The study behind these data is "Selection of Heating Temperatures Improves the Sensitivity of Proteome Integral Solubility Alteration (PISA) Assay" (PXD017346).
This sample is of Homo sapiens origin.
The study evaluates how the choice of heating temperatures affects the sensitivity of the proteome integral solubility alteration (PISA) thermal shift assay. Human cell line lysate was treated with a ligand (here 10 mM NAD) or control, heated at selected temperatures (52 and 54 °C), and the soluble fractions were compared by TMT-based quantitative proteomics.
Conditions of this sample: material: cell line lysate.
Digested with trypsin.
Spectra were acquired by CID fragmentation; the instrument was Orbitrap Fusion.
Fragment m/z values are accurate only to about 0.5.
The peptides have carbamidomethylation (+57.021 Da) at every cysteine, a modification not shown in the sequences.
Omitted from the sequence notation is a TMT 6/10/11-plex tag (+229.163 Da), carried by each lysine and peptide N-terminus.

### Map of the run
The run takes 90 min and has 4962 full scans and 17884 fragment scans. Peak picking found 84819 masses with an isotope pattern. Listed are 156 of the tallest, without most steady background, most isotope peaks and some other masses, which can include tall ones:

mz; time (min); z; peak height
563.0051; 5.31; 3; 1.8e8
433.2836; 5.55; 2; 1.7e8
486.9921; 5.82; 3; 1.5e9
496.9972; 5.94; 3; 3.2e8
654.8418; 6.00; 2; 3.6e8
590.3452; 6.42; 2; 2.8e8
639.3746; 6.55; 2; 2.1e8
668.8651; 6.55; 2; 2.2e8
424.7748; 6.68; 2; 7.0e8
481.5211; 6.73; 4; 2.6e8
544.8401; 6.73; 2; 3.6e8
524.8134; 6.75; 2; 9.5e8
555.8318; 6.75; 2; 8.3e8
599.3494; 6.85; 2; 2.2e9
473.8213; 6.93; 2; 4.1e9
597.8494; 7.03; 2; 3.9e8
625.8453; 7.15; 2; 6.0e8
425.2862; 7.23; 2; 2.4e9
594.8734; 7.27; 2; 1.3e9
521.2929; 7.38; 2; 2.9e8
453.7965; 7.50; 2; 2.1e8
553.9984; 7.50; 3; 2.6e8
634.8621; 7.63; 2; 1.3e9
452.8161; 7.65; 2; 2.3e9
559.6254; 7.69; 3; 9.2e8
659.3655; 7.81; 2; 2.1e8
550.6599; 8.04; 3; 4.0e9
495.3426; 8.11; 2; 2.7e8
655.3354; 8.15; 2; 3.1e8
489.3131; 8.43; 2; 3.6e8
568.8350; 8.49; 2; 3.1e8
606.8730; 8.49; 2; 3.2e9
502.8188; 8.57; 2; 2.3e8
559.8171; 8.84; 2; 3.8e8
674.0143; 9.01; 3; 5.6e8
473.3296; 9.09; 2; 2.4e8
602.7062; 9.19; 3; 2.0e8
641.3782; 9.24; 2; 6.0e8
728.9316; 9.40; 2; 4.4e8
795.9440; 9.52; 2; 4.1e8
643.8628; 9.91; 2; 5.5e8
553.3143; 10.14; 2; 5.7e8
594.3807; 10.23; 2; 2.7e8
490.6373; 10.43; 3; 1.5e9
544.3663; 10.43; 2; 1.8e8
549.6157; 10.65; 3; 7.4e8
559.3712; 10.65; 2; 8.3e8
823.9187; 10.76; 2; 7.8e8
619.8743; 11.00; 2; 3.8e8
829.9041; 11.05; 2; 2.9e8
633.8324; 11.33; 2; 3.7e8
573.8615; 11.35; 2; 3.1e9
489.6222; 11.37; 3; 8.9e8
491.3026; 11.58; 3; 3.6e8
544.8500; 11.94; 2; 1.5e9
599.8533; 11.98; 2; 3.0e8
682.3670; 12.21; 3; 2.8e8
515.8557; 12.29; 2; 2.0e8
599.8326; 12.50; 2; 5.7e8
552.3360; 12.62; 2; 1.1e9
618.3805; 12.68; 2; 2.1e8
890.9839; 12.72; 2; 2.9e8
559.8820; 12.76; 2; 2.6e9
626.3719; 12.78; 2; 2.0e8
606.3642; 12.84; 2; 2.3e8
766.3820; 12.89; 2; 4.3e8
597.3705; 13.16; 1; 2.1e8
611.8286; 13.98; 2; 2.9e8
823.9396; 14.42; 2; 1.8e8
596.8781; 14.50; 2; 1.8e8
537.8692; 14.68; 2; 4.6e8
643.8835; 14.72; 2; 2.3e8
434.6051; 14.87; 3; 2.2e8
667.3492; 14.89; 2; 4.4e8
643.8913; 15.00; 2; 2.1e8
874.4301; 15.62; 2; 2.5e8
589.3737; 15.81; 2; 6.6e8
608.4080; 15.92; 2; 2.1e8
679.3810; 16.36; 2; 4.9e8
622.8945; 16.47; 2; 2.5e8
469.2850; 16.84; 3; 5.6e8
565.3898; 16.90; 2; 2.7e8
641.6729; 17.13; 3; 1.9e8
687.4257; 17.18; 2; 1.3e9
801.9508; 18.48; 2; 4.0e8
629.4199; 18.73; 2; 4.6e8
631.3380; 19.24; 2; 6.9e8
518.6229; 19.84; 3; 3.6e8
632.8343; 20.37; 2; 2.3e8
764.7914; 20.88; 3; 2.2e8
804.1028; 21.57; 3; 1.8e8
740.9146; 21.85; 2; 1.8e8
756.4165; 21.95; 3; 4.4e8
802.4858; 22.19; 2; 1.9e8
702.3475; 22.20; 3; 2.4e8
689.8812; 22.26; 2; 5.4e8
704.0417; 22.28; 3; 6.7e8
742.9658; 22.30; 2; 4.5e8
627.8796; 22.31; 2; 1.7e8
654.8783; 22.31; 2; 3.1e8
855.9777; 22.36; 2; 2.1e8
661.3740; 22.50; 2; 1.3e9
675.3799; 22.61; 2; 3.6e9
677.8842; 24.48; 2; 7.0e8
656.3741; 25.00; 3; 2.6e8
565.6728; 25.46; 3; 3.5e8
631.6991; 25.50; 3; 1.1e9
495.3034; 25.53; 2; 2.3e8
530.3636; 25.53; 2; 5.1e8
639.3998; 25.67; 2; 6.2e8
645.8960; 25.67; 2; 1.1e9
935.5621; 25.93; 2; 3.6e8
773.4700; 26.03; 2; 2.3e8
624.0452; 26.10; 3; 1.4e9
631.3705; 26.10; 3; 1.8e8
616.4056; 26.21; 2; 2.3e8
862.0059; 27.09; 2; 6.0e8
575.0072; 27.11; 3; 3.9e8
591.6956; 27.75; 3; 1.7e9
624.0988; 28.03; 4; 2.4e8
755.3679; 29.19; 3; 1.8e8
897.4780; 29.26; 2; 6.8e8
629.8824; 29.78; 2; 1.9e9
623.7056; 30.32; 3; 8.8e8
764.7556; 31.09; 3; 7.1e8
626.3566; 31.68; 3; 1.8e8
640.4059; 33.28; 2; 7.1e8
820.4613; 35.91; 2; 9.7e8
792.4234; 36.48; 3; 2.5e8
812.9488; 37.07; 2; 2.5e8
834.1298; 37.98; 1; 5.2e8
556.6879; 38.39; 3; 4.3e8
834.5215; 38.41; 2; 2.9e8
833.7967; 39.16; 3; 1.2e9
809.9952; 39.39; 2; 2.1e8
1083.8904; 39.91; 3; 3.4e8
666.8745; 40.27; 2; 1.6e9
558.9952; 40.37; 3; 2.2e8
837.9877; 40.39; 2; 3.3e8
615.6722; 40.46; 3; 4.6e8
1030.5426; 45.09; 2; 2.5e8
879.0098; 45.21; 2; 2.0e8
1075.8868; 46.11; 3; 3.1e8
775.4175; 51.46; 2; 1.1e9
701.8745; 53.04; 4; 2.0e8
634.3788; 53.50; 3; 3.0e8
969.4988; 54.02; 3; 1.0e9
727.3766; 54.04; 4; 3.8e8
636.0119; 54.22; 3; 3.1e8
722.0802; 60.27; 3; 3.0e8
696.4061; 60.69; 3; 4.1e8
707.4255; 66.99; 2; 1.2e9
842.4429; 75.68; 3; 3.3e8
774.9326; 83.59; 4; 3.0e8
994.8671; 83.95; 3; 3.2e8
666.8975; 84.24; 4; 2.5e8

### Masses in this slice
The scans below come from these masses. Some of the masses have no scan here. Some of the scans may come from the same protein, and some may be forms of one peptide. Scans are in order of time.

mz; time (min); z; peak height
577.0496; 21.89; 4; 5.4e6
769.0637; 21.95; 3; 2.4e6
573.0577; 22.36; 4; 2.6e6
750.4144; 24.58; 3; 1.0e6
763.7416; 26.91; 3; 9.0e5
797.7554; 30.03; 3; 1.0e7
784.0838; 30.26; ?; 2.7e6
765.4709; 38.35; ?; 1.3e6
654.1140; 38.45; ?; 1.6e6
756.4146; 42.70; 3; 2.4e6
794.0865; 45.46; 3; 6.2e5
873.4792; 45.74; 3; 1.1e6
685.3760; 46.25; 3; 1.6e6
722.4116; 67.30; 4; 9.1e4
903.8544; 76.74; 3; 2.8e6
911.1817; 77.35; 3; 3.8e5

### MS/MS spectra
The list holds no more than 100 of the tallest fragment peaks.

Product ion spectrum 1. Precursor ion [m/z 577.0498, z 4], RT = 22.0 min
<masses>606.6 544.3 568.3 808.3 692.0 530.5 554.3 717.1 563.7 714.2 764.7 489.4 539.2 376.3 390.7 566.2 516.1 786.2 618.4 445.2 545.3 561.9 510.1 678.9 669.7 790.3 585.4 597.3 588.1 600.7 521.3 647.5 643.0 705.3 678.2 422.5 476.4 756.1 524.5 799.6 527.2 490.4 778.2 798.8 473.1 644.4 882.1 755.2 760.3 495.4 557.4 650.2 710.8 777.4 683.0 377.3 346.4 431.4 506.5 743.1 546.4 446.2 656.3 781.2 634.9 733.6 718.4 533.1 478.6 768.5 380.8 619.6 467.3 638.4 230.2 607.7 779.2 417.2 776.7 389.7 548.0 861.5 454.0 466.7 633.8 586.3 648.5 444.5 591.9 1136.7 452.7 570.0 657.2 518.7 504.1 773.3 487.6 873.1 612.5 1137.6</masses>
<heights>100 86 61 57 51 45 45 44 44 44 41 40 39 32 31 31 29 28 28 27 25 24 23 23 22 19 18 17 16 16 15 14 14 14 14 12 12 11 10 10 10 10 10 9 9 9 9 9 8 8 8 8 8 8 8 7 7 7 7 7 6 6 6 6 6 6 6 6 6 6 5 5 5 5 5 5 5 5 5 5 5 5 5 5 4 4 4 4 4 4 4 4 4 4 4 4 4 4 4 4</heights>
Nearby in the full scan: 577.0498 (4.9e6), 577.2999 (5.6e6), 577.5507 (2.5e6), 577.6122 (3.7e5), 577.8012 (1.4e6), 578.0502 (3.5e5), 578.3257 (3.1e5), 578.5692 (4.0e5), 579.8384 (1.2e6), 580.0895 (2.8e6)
First choice: SQVFSTAADGQTQVEIK + a calcium ion in place of two protons (+37.947 Da) (site open) (prob. 0.90)
Assignments:
376.3,y1
377.3,y1 13C
417.2,a2
445.2,b2
446.2,b2 13C
489.4,y2
490.4,y2 13C
544.3,b3
545.3,b3 13C
557.4,y8-H2O++
566.2,y8++
588.1,b9++
618.4,y3
619.6,y3 13C
643.0,y9++
714.2,y11++
760.3,b5-H2O
764.7,y12++
808.3,y13++
861.5,b6-H2O

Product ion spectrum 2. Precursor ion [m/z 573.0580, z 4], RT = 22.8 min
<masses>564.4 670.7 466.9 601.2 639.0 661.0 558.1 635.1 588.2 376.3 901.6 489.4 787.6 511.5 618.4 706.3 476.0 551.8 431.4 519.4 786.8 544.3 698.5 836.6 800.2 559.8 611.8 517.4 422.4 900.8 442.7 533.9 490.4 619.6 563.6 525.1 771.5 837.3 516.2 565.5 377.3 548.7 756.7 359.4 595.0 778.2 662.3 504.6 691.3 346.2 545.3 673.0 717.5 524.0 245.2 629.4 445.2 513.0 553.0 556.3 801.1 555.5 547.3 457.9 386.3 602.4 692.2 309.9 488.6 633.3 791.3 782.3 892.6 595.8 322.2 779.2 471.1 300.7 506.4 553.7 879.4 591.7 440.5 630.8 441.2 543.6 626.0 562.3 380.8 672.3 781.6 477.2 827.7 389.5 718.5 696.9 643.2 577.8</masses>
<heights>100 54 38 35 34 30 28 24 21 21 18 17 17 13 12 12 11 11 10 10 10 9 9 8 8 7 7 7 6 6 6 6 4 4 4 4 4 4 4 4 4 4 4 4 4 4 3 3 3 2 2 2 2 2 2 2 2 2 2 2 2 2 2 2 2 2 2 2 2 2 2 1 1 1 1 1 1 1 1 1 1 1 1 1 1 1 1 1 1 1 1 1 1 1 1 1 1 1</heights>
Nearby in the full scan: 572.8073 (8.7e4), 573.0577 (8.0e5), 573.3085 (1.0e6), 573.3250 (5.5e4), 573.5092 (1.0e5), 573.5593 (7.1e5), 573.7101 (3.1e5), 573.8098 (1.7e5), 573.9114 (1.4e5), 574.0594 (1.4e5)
First choice: no peptide assigned

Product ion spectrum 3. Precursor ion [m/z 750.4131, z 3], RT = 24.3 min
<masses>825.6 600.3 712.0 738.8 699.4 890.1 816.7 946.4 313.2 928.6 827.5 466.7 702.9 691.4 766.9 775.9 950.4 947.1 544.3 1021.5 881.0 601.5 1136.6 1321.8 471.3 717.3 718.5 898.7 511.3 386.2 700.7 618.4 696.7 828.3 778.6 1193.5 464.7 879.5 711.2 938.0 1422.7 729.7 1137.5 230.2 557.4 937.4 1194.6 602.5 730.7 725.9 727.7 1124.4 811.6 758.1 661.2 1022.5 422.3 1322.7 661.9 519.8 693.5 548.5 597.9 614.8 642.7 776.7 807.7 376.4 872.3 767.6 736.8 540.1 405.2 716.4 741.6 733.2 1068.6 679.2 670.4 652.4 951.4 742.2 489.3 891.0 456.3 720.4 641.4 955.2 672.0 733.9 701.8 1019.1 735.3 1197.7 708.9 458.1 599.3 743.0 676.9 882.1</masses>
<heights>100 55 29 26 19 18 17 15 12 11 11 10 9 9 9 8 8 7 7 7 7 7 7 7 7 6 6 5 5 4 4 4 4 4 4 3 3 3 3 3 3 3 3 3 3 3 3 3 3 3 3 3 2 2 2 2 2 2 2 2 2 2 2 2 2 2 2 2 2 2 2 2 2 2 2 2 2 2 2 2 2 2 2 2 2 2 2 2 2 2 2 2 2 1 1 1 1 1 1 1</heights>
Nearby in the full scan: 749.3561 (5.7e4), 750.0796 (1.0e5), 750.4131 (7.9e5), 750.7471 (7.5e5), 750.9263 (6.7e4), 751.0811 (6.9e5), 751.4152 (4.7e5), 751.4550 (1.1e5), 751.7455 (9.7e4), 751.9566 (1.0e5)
First choice: unknown

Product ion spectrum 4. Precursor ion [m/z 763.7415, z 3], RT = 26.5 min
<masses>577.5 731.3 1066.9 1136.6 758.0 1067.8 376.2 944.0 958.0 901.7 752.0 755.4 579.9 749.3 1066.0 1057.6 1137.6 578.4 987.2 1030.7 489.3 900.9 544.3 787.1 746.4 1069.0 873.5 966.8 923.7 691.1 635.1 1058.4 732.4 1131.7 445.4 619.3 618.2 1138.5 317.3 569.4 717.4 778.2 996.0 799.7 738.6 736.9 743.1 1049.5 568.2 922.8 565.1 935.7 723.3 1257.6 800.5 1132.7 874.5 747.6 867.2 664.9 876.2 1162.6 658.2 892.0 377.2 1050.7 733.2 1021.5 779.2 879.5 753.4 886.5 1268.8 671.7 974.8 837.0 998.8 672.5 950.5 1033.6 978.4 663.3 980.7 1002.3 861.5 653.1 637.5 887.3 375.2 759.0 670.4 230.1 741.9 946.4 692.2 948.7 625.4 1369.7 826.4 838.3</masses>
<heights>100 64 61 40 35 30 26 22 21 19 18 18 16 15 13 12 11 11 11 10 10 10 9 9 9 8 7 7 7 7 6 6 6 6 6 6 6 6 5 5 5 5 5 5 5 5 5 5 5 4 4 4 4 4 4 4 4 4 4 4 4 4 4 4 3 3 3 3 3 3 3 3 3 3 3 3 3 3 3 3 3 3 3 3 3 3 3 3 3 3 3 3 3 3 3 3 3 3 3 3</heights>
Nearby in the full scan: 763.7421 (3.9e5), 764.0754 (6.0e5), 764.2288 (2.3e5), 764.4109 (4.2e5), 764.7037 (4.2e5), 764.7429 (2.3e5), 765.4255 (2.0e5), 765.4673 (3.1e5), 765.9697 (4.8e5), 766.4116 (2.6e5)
Compared with scan 1, the neutral mass is about 15.97 Da lighter. Recurring here: that scan's b2, b3, y1 and y2. Moved by the same mass, divided by the ion's charge: scan 1's b9++ to 579.9.
First choice: SQVFSTAADGQTQVEIK with a sodium ion in place of a proton (+21.982 Da) (unlocalised) (prob. 0.90)
Assignments:
317.3,b1
376.2,y1
377.2,y1 13C
445.4,b2
489.3,y2
544.3,b3
579.9,b9++
670.4,y10++
717.4,y4
758.0,prec-H2O+++
787.1,b13++
873.5,y14++
879.5,b6
900.9,b15++
946.4,y6
950.5,b7
987.2,y16++
1021.5,b8
1057.6,y7-NH3
1058.4,y7-NH3 13C
1131.7,y8
1132.7,y8 13C

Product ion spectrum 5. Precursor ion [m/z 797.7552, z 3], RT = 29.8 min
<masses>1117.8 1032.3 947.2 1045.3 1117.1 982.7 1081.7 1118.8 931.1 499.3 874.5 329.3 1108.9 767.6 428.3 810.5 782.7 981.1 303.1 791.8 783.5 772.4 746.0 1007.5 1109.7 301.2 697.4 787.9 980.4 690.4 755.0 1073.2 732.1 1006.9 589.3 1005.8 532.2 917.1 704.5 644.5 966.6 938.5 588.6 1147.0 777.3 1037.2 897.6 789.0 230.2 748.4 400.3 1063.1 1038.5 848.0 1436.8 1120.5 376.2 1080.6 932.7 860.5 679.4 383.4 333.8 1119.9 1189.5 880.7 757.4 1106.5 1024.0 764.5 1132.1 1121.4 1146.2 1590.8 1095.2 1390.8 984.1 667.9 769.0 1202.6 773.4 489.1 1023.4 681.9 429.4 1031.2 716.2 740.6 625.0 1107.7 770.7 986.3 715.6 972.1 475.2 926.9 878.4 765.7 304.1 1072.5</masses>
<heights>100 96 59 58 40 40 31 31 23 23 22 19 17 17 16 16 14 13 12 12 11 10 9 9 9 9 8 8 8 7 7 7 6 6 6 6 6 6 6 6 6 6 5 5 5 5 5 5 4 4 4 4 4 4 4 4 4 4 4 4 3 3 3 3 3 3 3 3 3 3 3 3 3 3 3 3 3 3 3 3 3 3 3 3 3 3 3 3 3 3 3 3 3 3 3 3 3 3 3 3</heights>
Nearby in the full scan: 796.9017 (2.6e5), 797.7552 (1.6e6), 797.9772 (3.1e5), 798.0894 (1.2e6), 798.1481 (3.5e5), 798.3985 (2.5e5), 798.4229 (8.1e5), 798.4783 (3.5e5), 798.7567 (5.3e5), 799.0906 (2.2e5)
First choice: unidentified

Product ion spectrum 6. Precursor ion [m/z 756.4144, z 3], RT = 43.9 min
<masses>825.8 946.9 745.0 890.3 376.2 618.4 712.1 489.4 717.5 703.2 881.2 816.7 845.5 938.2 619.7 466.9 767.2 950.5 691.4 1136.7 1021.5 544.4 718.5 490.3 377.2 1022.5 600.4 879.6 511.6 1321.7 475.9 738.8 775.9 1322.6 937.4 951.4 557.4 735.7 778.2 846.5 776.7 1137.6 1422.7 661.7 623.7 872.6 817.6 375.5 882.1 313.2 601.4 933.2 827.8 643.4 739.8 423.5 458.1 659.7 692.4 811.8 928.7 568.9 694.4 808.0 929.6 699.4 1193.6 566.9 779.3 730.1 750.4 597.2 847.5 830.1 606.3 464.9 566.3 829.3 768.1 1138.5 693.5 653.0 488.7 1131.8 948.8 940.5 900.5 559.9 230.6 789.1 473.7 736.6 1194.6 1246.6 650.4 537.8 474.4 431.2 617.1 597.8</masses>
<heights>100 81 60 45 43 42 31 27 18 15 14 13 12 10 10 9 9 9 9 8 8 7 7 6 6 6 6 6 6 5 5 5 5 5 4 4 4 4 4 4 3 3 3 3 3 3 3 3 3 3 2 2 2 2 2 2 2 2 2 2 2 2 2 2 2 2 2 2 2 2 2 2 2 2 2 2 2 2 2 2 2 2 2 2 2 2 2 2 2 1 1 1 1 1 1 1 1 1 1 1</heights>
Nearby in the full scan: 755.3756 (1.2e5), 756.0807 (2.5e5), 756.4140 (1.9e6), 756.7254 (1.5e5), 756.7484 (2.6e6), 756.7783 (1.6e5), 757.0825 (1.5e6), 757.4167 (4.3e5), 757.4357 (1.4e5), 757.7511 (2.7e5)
Relative to scan 4, this peptide measures about 21.98 Da lighter. Recurring here: scan 4's b3, b6, b7, b8, y1, y2 and y4. Shifted by that mass, divided by the ion's charge: that scan's b9++ to 568.9, b13++ to 775.9, b15++ to 890.3.
First choice: SQVFSTAADGQTQVEIK (prob. 0.99)
Assignments:
376.2,y1
377.2,y1 13C
423.5,y5++
489.4,y2
490.3,y2 13C
544.4,b3
557.4,y8-H2O++
568.9,b9++
600.4,y3-H2O
618.4,y3
691.4,b4
692.4,b4 13C
703.2,b12-H2O++
712.1,b12++
717.5,y4
718.5,y4 13C
767.2,b13-H2O++
775.9,b13++
816.7,b14-H2O++
825.8,b14++
845.5,y5
846.5,y5 13C
879.6,b6
881.2,b15-H2O++
890.3,b15++
946.9,b16++
950.5,b7
951.4,b7 13C
1021.5,b8
1022.5,b8 13C
1136.7,b9
1137.6,b9 13C
1193.6,b10
1194.6,b10 13C
1321.7,b11
1322.6,b11 13C
1422.7,b12

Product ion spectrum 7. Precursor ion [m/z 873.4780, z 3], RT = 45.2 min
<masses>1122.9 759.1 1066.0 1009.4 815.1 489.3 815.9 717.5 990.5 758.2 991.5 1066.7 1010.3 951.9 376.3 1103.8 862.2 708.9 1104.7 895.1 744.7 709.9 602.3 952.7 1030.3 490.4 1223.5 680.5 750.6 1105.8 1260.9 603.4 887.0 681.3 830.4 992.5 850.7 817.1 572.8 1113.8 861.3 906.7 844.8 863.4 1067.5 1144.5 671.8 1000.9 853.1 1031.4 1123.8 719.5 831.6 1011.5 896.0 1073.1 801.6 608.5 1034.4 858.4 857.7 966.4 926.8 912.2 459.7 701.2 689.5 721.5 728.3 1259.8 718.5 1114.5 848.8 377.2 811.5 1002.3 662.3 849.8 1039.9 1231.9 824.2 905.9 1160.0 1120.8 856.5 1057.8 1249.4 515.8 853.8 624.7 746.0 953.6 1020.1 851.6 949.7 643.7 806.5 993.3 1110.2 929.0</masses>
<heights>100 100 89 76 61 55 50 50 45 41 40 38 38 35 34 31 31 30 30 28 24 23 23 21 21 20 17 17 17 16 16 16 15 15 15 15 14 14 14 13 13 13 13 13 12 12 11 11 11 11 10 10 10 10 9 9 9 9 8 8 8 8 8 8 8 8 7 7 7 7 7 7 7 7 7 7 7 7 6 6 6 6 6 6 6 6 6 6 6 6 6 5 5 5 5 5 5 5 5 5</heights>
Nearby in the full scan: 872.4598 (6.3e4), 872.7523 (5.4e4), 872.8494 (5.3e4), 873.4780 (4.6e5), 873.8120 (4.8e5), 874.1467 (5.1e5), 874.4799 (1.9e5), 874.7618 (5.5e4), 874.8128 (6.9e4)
First choice: IYHCNINSQGVICLDILK (prob. 0.99)
Assignments:
376.3,y1
377.2,y1 13C
489.3,y2
490.4,y2 13C
515.8,b6++
572.8,b7++
602.3,y3
680.5,b9++
708.9,b10++
717.5,y4
718.5,y4 13C
758.2,b11++
815.1,b12++
830.4,y5
831.6,y5 13C
895.1,b13++
951.9,b14++
990.5,y6
1009.4,b15++
1030.3,b6
1031.4,b6 13C
1066.0,b16++
1103.8,y7
1144.5,b7
1259.8,y9

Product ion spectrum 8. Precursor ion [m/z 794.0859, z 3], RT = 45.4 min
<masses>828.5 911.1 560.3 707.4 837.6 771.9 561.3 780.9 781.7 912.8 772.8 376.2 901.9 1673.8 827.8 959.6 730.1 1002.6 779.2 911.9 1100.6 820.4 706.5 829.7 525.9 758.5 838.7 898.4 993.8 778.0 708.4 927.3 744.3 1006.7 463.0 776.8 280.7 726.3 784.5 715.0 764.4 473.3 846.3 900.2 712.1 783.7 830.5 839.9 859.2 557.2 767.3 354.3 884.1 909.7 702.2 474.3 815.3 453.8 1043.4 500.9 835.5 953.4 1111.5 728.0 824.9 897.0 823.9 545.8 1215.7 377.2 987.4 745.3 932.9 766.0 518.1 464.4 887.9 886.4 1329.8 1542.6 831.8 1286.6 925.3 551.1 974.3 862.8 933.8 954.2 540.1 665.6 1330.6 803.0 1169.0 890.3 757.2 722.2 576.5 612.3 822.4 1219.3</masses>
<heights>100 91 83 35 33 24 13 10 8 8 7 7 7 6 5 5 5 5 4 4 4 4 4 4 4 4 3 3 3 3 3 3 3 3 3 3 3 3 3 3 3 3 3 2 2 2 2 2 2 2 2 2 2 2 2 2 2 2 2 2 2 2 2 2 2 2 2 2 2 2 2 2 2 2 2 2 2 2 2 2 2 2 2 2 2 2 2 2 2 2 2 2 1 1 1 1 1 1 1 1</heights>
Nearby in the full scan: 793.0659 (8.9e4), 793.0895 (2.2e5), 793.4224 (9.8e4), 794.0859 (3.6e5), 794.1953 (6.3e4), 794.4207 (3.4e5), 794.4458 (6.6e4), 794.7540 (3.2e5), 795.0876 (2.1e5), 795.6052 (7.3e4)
First choice: TWVQDQLDDETLFPSK (prob. 0.99)
Assignments:
280.7,y3++
354.3,y4++
376.2,y1
377.2,y1 13C
525.9,y7++
560.3,y3
561.3,y3 13C
707.4,y4
708.4,y4 13C
726.3,b4-H2O
744.3,b4
745.3,b4 13C
771.9,b11-H2O++
780.9,b11++
820.4,y5
828.5,b12-H2O++
837.6,b12++
901.9,b13-H2O++
911.1,b13++
1100.6,b7
1673.8,b12

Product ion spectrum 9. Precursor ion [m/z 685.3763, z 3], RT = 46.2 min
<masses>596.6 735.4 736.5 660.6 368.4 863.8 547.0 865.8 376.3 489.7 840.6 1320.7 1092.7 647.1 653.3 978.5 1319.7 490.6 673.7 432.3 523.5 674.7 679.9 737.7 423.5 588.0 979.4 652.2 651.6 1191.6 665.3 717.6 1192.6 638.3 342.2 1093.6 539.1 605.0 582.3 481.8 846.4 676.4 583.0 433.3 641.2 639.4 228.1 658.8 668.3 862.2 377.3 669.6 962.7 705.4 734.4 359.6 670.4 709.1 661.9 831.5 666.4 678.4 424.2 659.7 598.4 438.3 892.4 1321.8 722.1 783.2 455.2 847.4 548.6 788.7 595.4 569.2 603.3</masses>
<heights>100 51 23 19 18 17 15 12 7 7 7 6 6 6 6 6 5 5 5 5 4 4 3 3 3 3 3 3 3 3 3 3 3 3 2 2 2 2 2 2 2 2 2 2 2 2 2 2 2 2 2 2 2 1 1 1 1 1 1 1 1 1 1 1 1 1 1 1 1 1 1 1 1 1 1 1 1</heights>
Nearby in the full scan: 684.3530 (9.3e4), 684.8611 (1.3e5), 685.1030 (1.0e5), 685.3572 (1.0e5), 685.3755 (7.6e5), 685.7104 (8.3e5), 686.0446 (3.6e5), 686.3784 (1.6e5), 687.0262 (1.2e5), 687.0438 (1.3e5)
First choice: QFCSLLNVQPDFK (prob. 0.99)
Assignments:
368.4,y4++
376.3,y1
377.3,y1 13C
432.3,y5++
489.7,b6++
523.5,y2
539.1,y7++
547.0,b7++
596.6,b8++
638.3,y3
660.6,b9++
665.3,b3
666.4,b3 13C
717.6,y4-H2O
735.4,y4
736.5,y4 13C
863.8,y5
865.8,b5
978.5,b6
979.4,b6 13C
1092.7,b7
1093.6,b7 13C
1191.6,b8
1192.6,b8 13C
1319.7,b9

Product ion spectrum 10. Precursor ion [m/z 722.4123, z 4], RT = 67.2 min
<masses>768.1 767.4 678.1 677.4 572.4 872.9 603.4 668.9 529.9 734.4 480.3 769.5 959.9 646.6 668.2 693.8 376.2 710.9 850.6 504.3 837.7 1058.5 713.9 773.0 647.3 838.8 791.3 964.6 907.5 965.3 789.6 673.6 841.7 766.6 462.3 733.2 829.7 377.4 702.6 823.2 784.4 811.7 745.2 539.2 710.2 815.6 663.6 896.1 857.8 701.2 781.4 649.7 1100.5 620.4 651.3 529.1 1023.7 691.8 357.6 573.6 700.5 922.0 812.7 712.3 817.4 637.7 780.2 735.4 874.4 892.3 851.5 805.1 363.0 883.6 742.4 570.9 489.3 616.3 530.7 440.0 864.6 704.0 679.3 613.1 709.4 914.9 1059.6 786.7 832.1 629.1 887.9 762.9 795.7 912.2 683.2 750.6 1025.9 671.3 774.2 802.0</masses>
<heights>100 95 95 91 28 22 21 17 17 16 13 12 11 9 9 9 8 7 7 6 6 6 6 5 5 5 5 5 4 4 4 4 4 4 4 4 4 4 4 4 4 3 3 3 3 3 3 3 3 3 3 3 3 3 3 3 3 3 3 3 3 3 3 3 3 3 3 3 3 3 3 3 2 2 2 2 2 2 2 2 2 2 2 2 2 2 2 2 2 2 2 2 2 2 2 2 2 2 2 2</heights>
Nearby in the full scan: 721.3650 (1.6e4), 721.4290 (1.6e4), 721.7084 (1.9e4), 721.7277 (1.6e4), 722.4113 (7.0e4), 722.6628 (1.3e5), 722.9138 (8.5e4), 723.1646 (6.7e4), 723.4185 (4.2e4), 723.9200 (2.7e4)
First choice: EATTLTIVFSQLPLPSPQETQK (prob. 0.99)
Assignments:
376.2,y1
480.3,y6++ or b7++
504.3,y2
529.9,b8++
572.4,y8++
603.4,b9++
677.4,y10++
734.4,y4
735.4,y4 13C
767.4,b12++
872.9,b14++
1058.5,b8
1059.6,b8 13C

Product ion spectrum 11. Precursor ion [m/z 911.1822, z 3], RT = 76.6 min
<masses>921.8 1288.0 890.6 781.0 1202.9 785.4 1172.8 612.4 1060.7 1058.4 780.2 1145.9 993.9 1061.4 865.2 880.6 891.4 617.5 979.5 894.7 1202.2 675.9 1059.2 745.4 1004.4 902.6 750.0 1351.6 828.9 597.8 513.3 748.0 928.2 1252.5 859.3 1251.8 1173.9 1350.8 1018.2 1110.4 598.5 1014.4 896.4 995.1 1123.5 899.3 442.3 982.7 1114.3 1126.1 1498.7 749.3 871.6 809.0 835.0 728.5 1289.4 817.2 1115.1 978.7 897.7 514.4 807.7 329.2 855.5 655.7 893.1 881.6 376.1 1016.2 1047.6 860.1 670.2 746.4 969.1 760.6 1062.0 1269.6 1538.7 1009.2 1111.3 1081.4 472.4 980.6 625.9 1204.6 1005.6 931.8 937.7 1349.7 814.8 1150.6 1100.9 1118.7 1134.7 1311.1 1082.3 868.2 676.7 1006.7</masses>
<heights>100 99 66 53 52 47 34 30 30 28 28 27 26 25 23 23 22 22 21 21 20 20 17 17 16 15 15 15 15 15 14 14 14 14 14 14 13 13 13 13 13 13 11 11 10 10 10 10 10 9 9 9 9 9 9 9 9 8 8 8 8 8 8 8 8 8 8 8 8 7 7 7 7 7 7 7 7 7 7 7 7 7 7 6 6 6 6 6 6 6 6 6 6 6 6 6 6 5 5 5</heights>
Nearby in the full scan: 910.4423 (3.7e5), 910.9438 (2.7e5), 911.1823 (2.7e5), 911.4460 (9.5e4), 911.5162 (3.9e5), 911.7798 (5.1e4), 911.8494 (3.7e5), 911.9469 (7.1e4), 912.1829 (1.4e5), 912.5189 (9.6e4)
First choice: VIAVYDLGGGTFDISILEIQK with a sodium ion in place of a proton (+21.982 Da); the site is not settled (prob. 0.90)
Assignments:
329.2,b1
442.3,b2
513.3,b3
612.4,b4
617.5,y3
728.5,y4-H2O
865.2,y14++
871.6,b15-H2O++
880.6,b15++
890.6,b6
891.4,b6 13C
921.8,y15++
928.2,b16-H2O++
993.9,b17++
1058.4,b18++
1060.7,b8 or y17++
1110.4,y18++
1145.9,y19++
1172.8,y8
1173.9,y8 13C
1202.2,y20++

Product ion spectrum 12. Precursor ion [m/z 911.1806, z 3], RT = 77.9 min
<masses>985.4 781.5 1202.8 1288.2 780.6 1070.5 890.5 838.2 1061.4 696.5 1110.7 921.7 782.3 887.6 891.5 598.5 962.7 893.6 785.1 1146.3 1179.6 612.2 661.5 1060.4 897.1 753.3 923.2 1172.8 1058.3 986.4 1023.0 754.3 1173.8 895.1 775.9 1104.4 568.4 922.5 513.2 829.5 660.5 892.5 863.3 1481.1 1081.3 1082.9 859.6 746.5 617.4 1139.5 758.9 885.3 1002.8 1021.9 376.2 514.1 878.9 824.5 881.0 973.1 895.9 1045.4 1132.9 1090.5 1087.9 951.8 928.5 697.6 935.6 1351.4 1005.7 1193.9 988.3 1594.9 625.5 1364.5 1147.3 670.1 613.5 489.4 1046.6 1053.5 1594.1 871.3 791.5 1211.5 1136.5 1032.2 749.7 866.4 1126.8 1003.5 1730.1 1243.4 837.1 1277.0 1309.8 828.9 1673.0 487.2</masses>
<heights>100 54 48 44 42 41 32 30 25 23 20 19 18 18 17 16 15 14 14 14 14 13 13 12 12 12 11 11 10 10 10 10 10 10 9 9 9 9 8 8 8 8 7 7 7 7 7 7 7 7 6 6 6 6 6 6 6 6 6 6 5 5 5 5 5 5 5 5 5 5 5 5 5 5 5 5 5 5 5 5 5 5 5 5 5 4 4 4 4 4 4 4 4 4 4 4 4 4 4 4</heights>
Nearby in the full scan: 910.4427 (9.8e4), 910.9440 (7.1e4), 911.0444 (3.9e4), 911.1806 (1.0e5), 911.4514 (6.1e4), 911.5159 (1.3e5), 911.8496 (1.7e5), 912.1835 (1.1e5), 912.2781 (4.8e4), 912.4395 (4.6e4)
First choice: no confident match

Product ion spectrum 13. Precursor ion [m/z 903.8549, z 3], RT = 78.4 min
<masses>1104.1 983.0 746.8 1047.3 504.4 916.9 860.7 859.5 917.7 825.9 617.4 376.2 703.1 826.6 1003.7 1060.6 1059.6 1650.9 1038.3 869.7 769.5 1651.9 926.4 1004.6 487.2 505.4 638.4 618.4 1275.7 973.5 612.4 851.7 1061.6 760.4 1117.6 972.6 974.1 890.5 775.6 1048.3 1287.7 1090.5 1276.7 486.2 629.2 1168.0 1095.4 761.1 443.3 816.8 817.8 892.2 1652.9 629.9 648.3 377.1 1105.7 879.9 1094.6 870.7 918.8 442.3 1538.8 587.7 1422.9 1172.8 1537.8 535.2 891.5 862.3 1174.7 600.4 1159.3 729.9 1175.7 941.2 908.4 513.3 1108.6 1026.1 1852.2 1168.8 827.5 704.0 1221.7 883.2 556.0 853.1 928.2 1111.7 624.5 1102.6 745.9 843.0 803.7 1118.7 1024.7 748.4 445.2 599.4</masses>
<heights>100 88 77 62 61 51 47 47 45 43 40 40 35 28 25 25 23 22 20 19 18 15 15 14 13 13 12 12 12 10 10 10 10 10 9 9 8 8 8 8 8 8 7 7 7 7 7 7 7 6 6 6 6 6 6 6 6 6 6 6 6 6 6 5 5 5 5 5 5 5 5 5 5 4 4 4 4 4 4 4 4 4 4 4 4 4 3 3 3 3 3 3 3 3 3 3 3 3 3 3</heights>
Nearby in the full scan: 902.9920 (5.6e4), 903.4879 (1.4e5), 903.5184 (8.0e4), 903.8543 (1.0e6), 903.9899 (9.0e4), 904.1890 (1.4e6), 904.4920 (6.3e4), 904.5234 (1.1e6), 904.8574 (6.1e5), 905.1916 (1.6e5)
Relative to scan 11, this peptide measures about 21.98 Da lighter. Shared peaks include scan 11's b2, b3, b4, b6, y3 and y8. Shifted by that mass, divided by the ion's charge: scan 11's b15++ to 869.7, b17++ to 983.0, b18++ to 1047.3.
First choice: VIAVYDLGGGTFDISILEIQK (prob. 0.99)
Assignments:
376.2,y1
377.1,y1 13C
442.3,b2
487.2,y6++ or y2-NH3
504.4,y2
505.4,y2 13C
513.3,b3
599.4,y3-H2O
600.4,y3-NH3
612.4,b4
617.4,y3
618.4,y3 13C
638.4,b11++
703.1,b12-H2O++
760.4,b13-H2O++
769.5,b13++
775.6,b5
825.9,b14++ or y13++
859.5,y5
860.7,b15-H2O++
869.7,b15++
890.5,b6
891.5,b6 13C
916.9,b16-H2O++
926.4,b16++
972.6,y6
973.5,b17-H2O++
983.0,b17++
1003.7,b7
1004.6,b7 13C
1038.3,b18-H2O++
1047.3,b18++
1059.6,y7
1060.6,b8
1061.6,b8 13C
1094.6,b19-H2O++
1104.1,b19++
1117.6,b9
1118.7,b9 13C
1172.8,y8
1174.7,b10
1275.7,b11
1276.7,b11 13C
1287.7,y9
1422.9,b12
1537.8,b13
1538.8,b13 13C
1650.9,b14
1651.9,b14 13C

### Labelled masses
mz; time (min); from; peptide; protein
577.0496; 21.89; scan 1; SQVFSTAADGQTQVEIK and a calcium ion in place of two protons (+37.947 Da), position not fixed by the fragments; HSPA9
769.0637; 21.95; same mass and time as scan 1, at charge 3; SQVFSTAADGQTQVEIK + a calcium ion in place of two protons (+37.947 Da) (site open); HSPA9
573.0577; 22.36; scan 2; unassigned; -
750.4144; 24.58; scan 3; unassigned; -
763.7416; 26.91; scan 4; SQVFSTAADGQTQVEIK and a sodium ion in place of a proton (+21.982 Da), position not fixed by the fragments; HSPA9
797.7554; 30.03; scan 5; unassigned; -
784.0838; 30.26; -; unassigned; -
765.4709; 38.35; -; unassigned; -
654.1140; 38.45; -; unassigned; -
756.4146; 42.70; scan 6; SQVFSTAADGQTQVEIK; HSPA9
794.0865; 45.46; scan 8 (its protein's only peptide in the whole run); TWVQDQLDDETLFPSK; MOB1A (or a close relative) (rests on one peptide)
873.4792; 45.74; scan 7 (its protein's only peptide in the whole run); IYHCNINSQGVICLDILK; UBE2E1 (or a close relative) (rests on one peptide)
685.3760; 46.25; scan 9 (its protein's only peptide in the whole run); QFCSLLNVQPDFK; LTO1 (rests on one peptide)
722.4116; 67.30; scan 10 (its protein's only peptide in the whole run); EATTLTIVFSQLPLPSPQETQK; CCNDBP1 (rests on one peptide)
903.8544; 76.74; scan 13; VIAVYDLGGGTFDISILEIQK; HSPA9
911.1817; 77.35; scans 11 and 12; VIAVYDLGGGTFDISILEIQK with a sodium ion in place of a proton (+21.982 Da); the site is not settled; HSPA9

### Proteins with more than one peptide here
- Scans 1, 4, 6, 11 and 13: 2 peptides of Stress-70 protein, mitochondrial (HSPA9, P38646). These scans cover residues 239-259 and 469-485 of its 679 residues.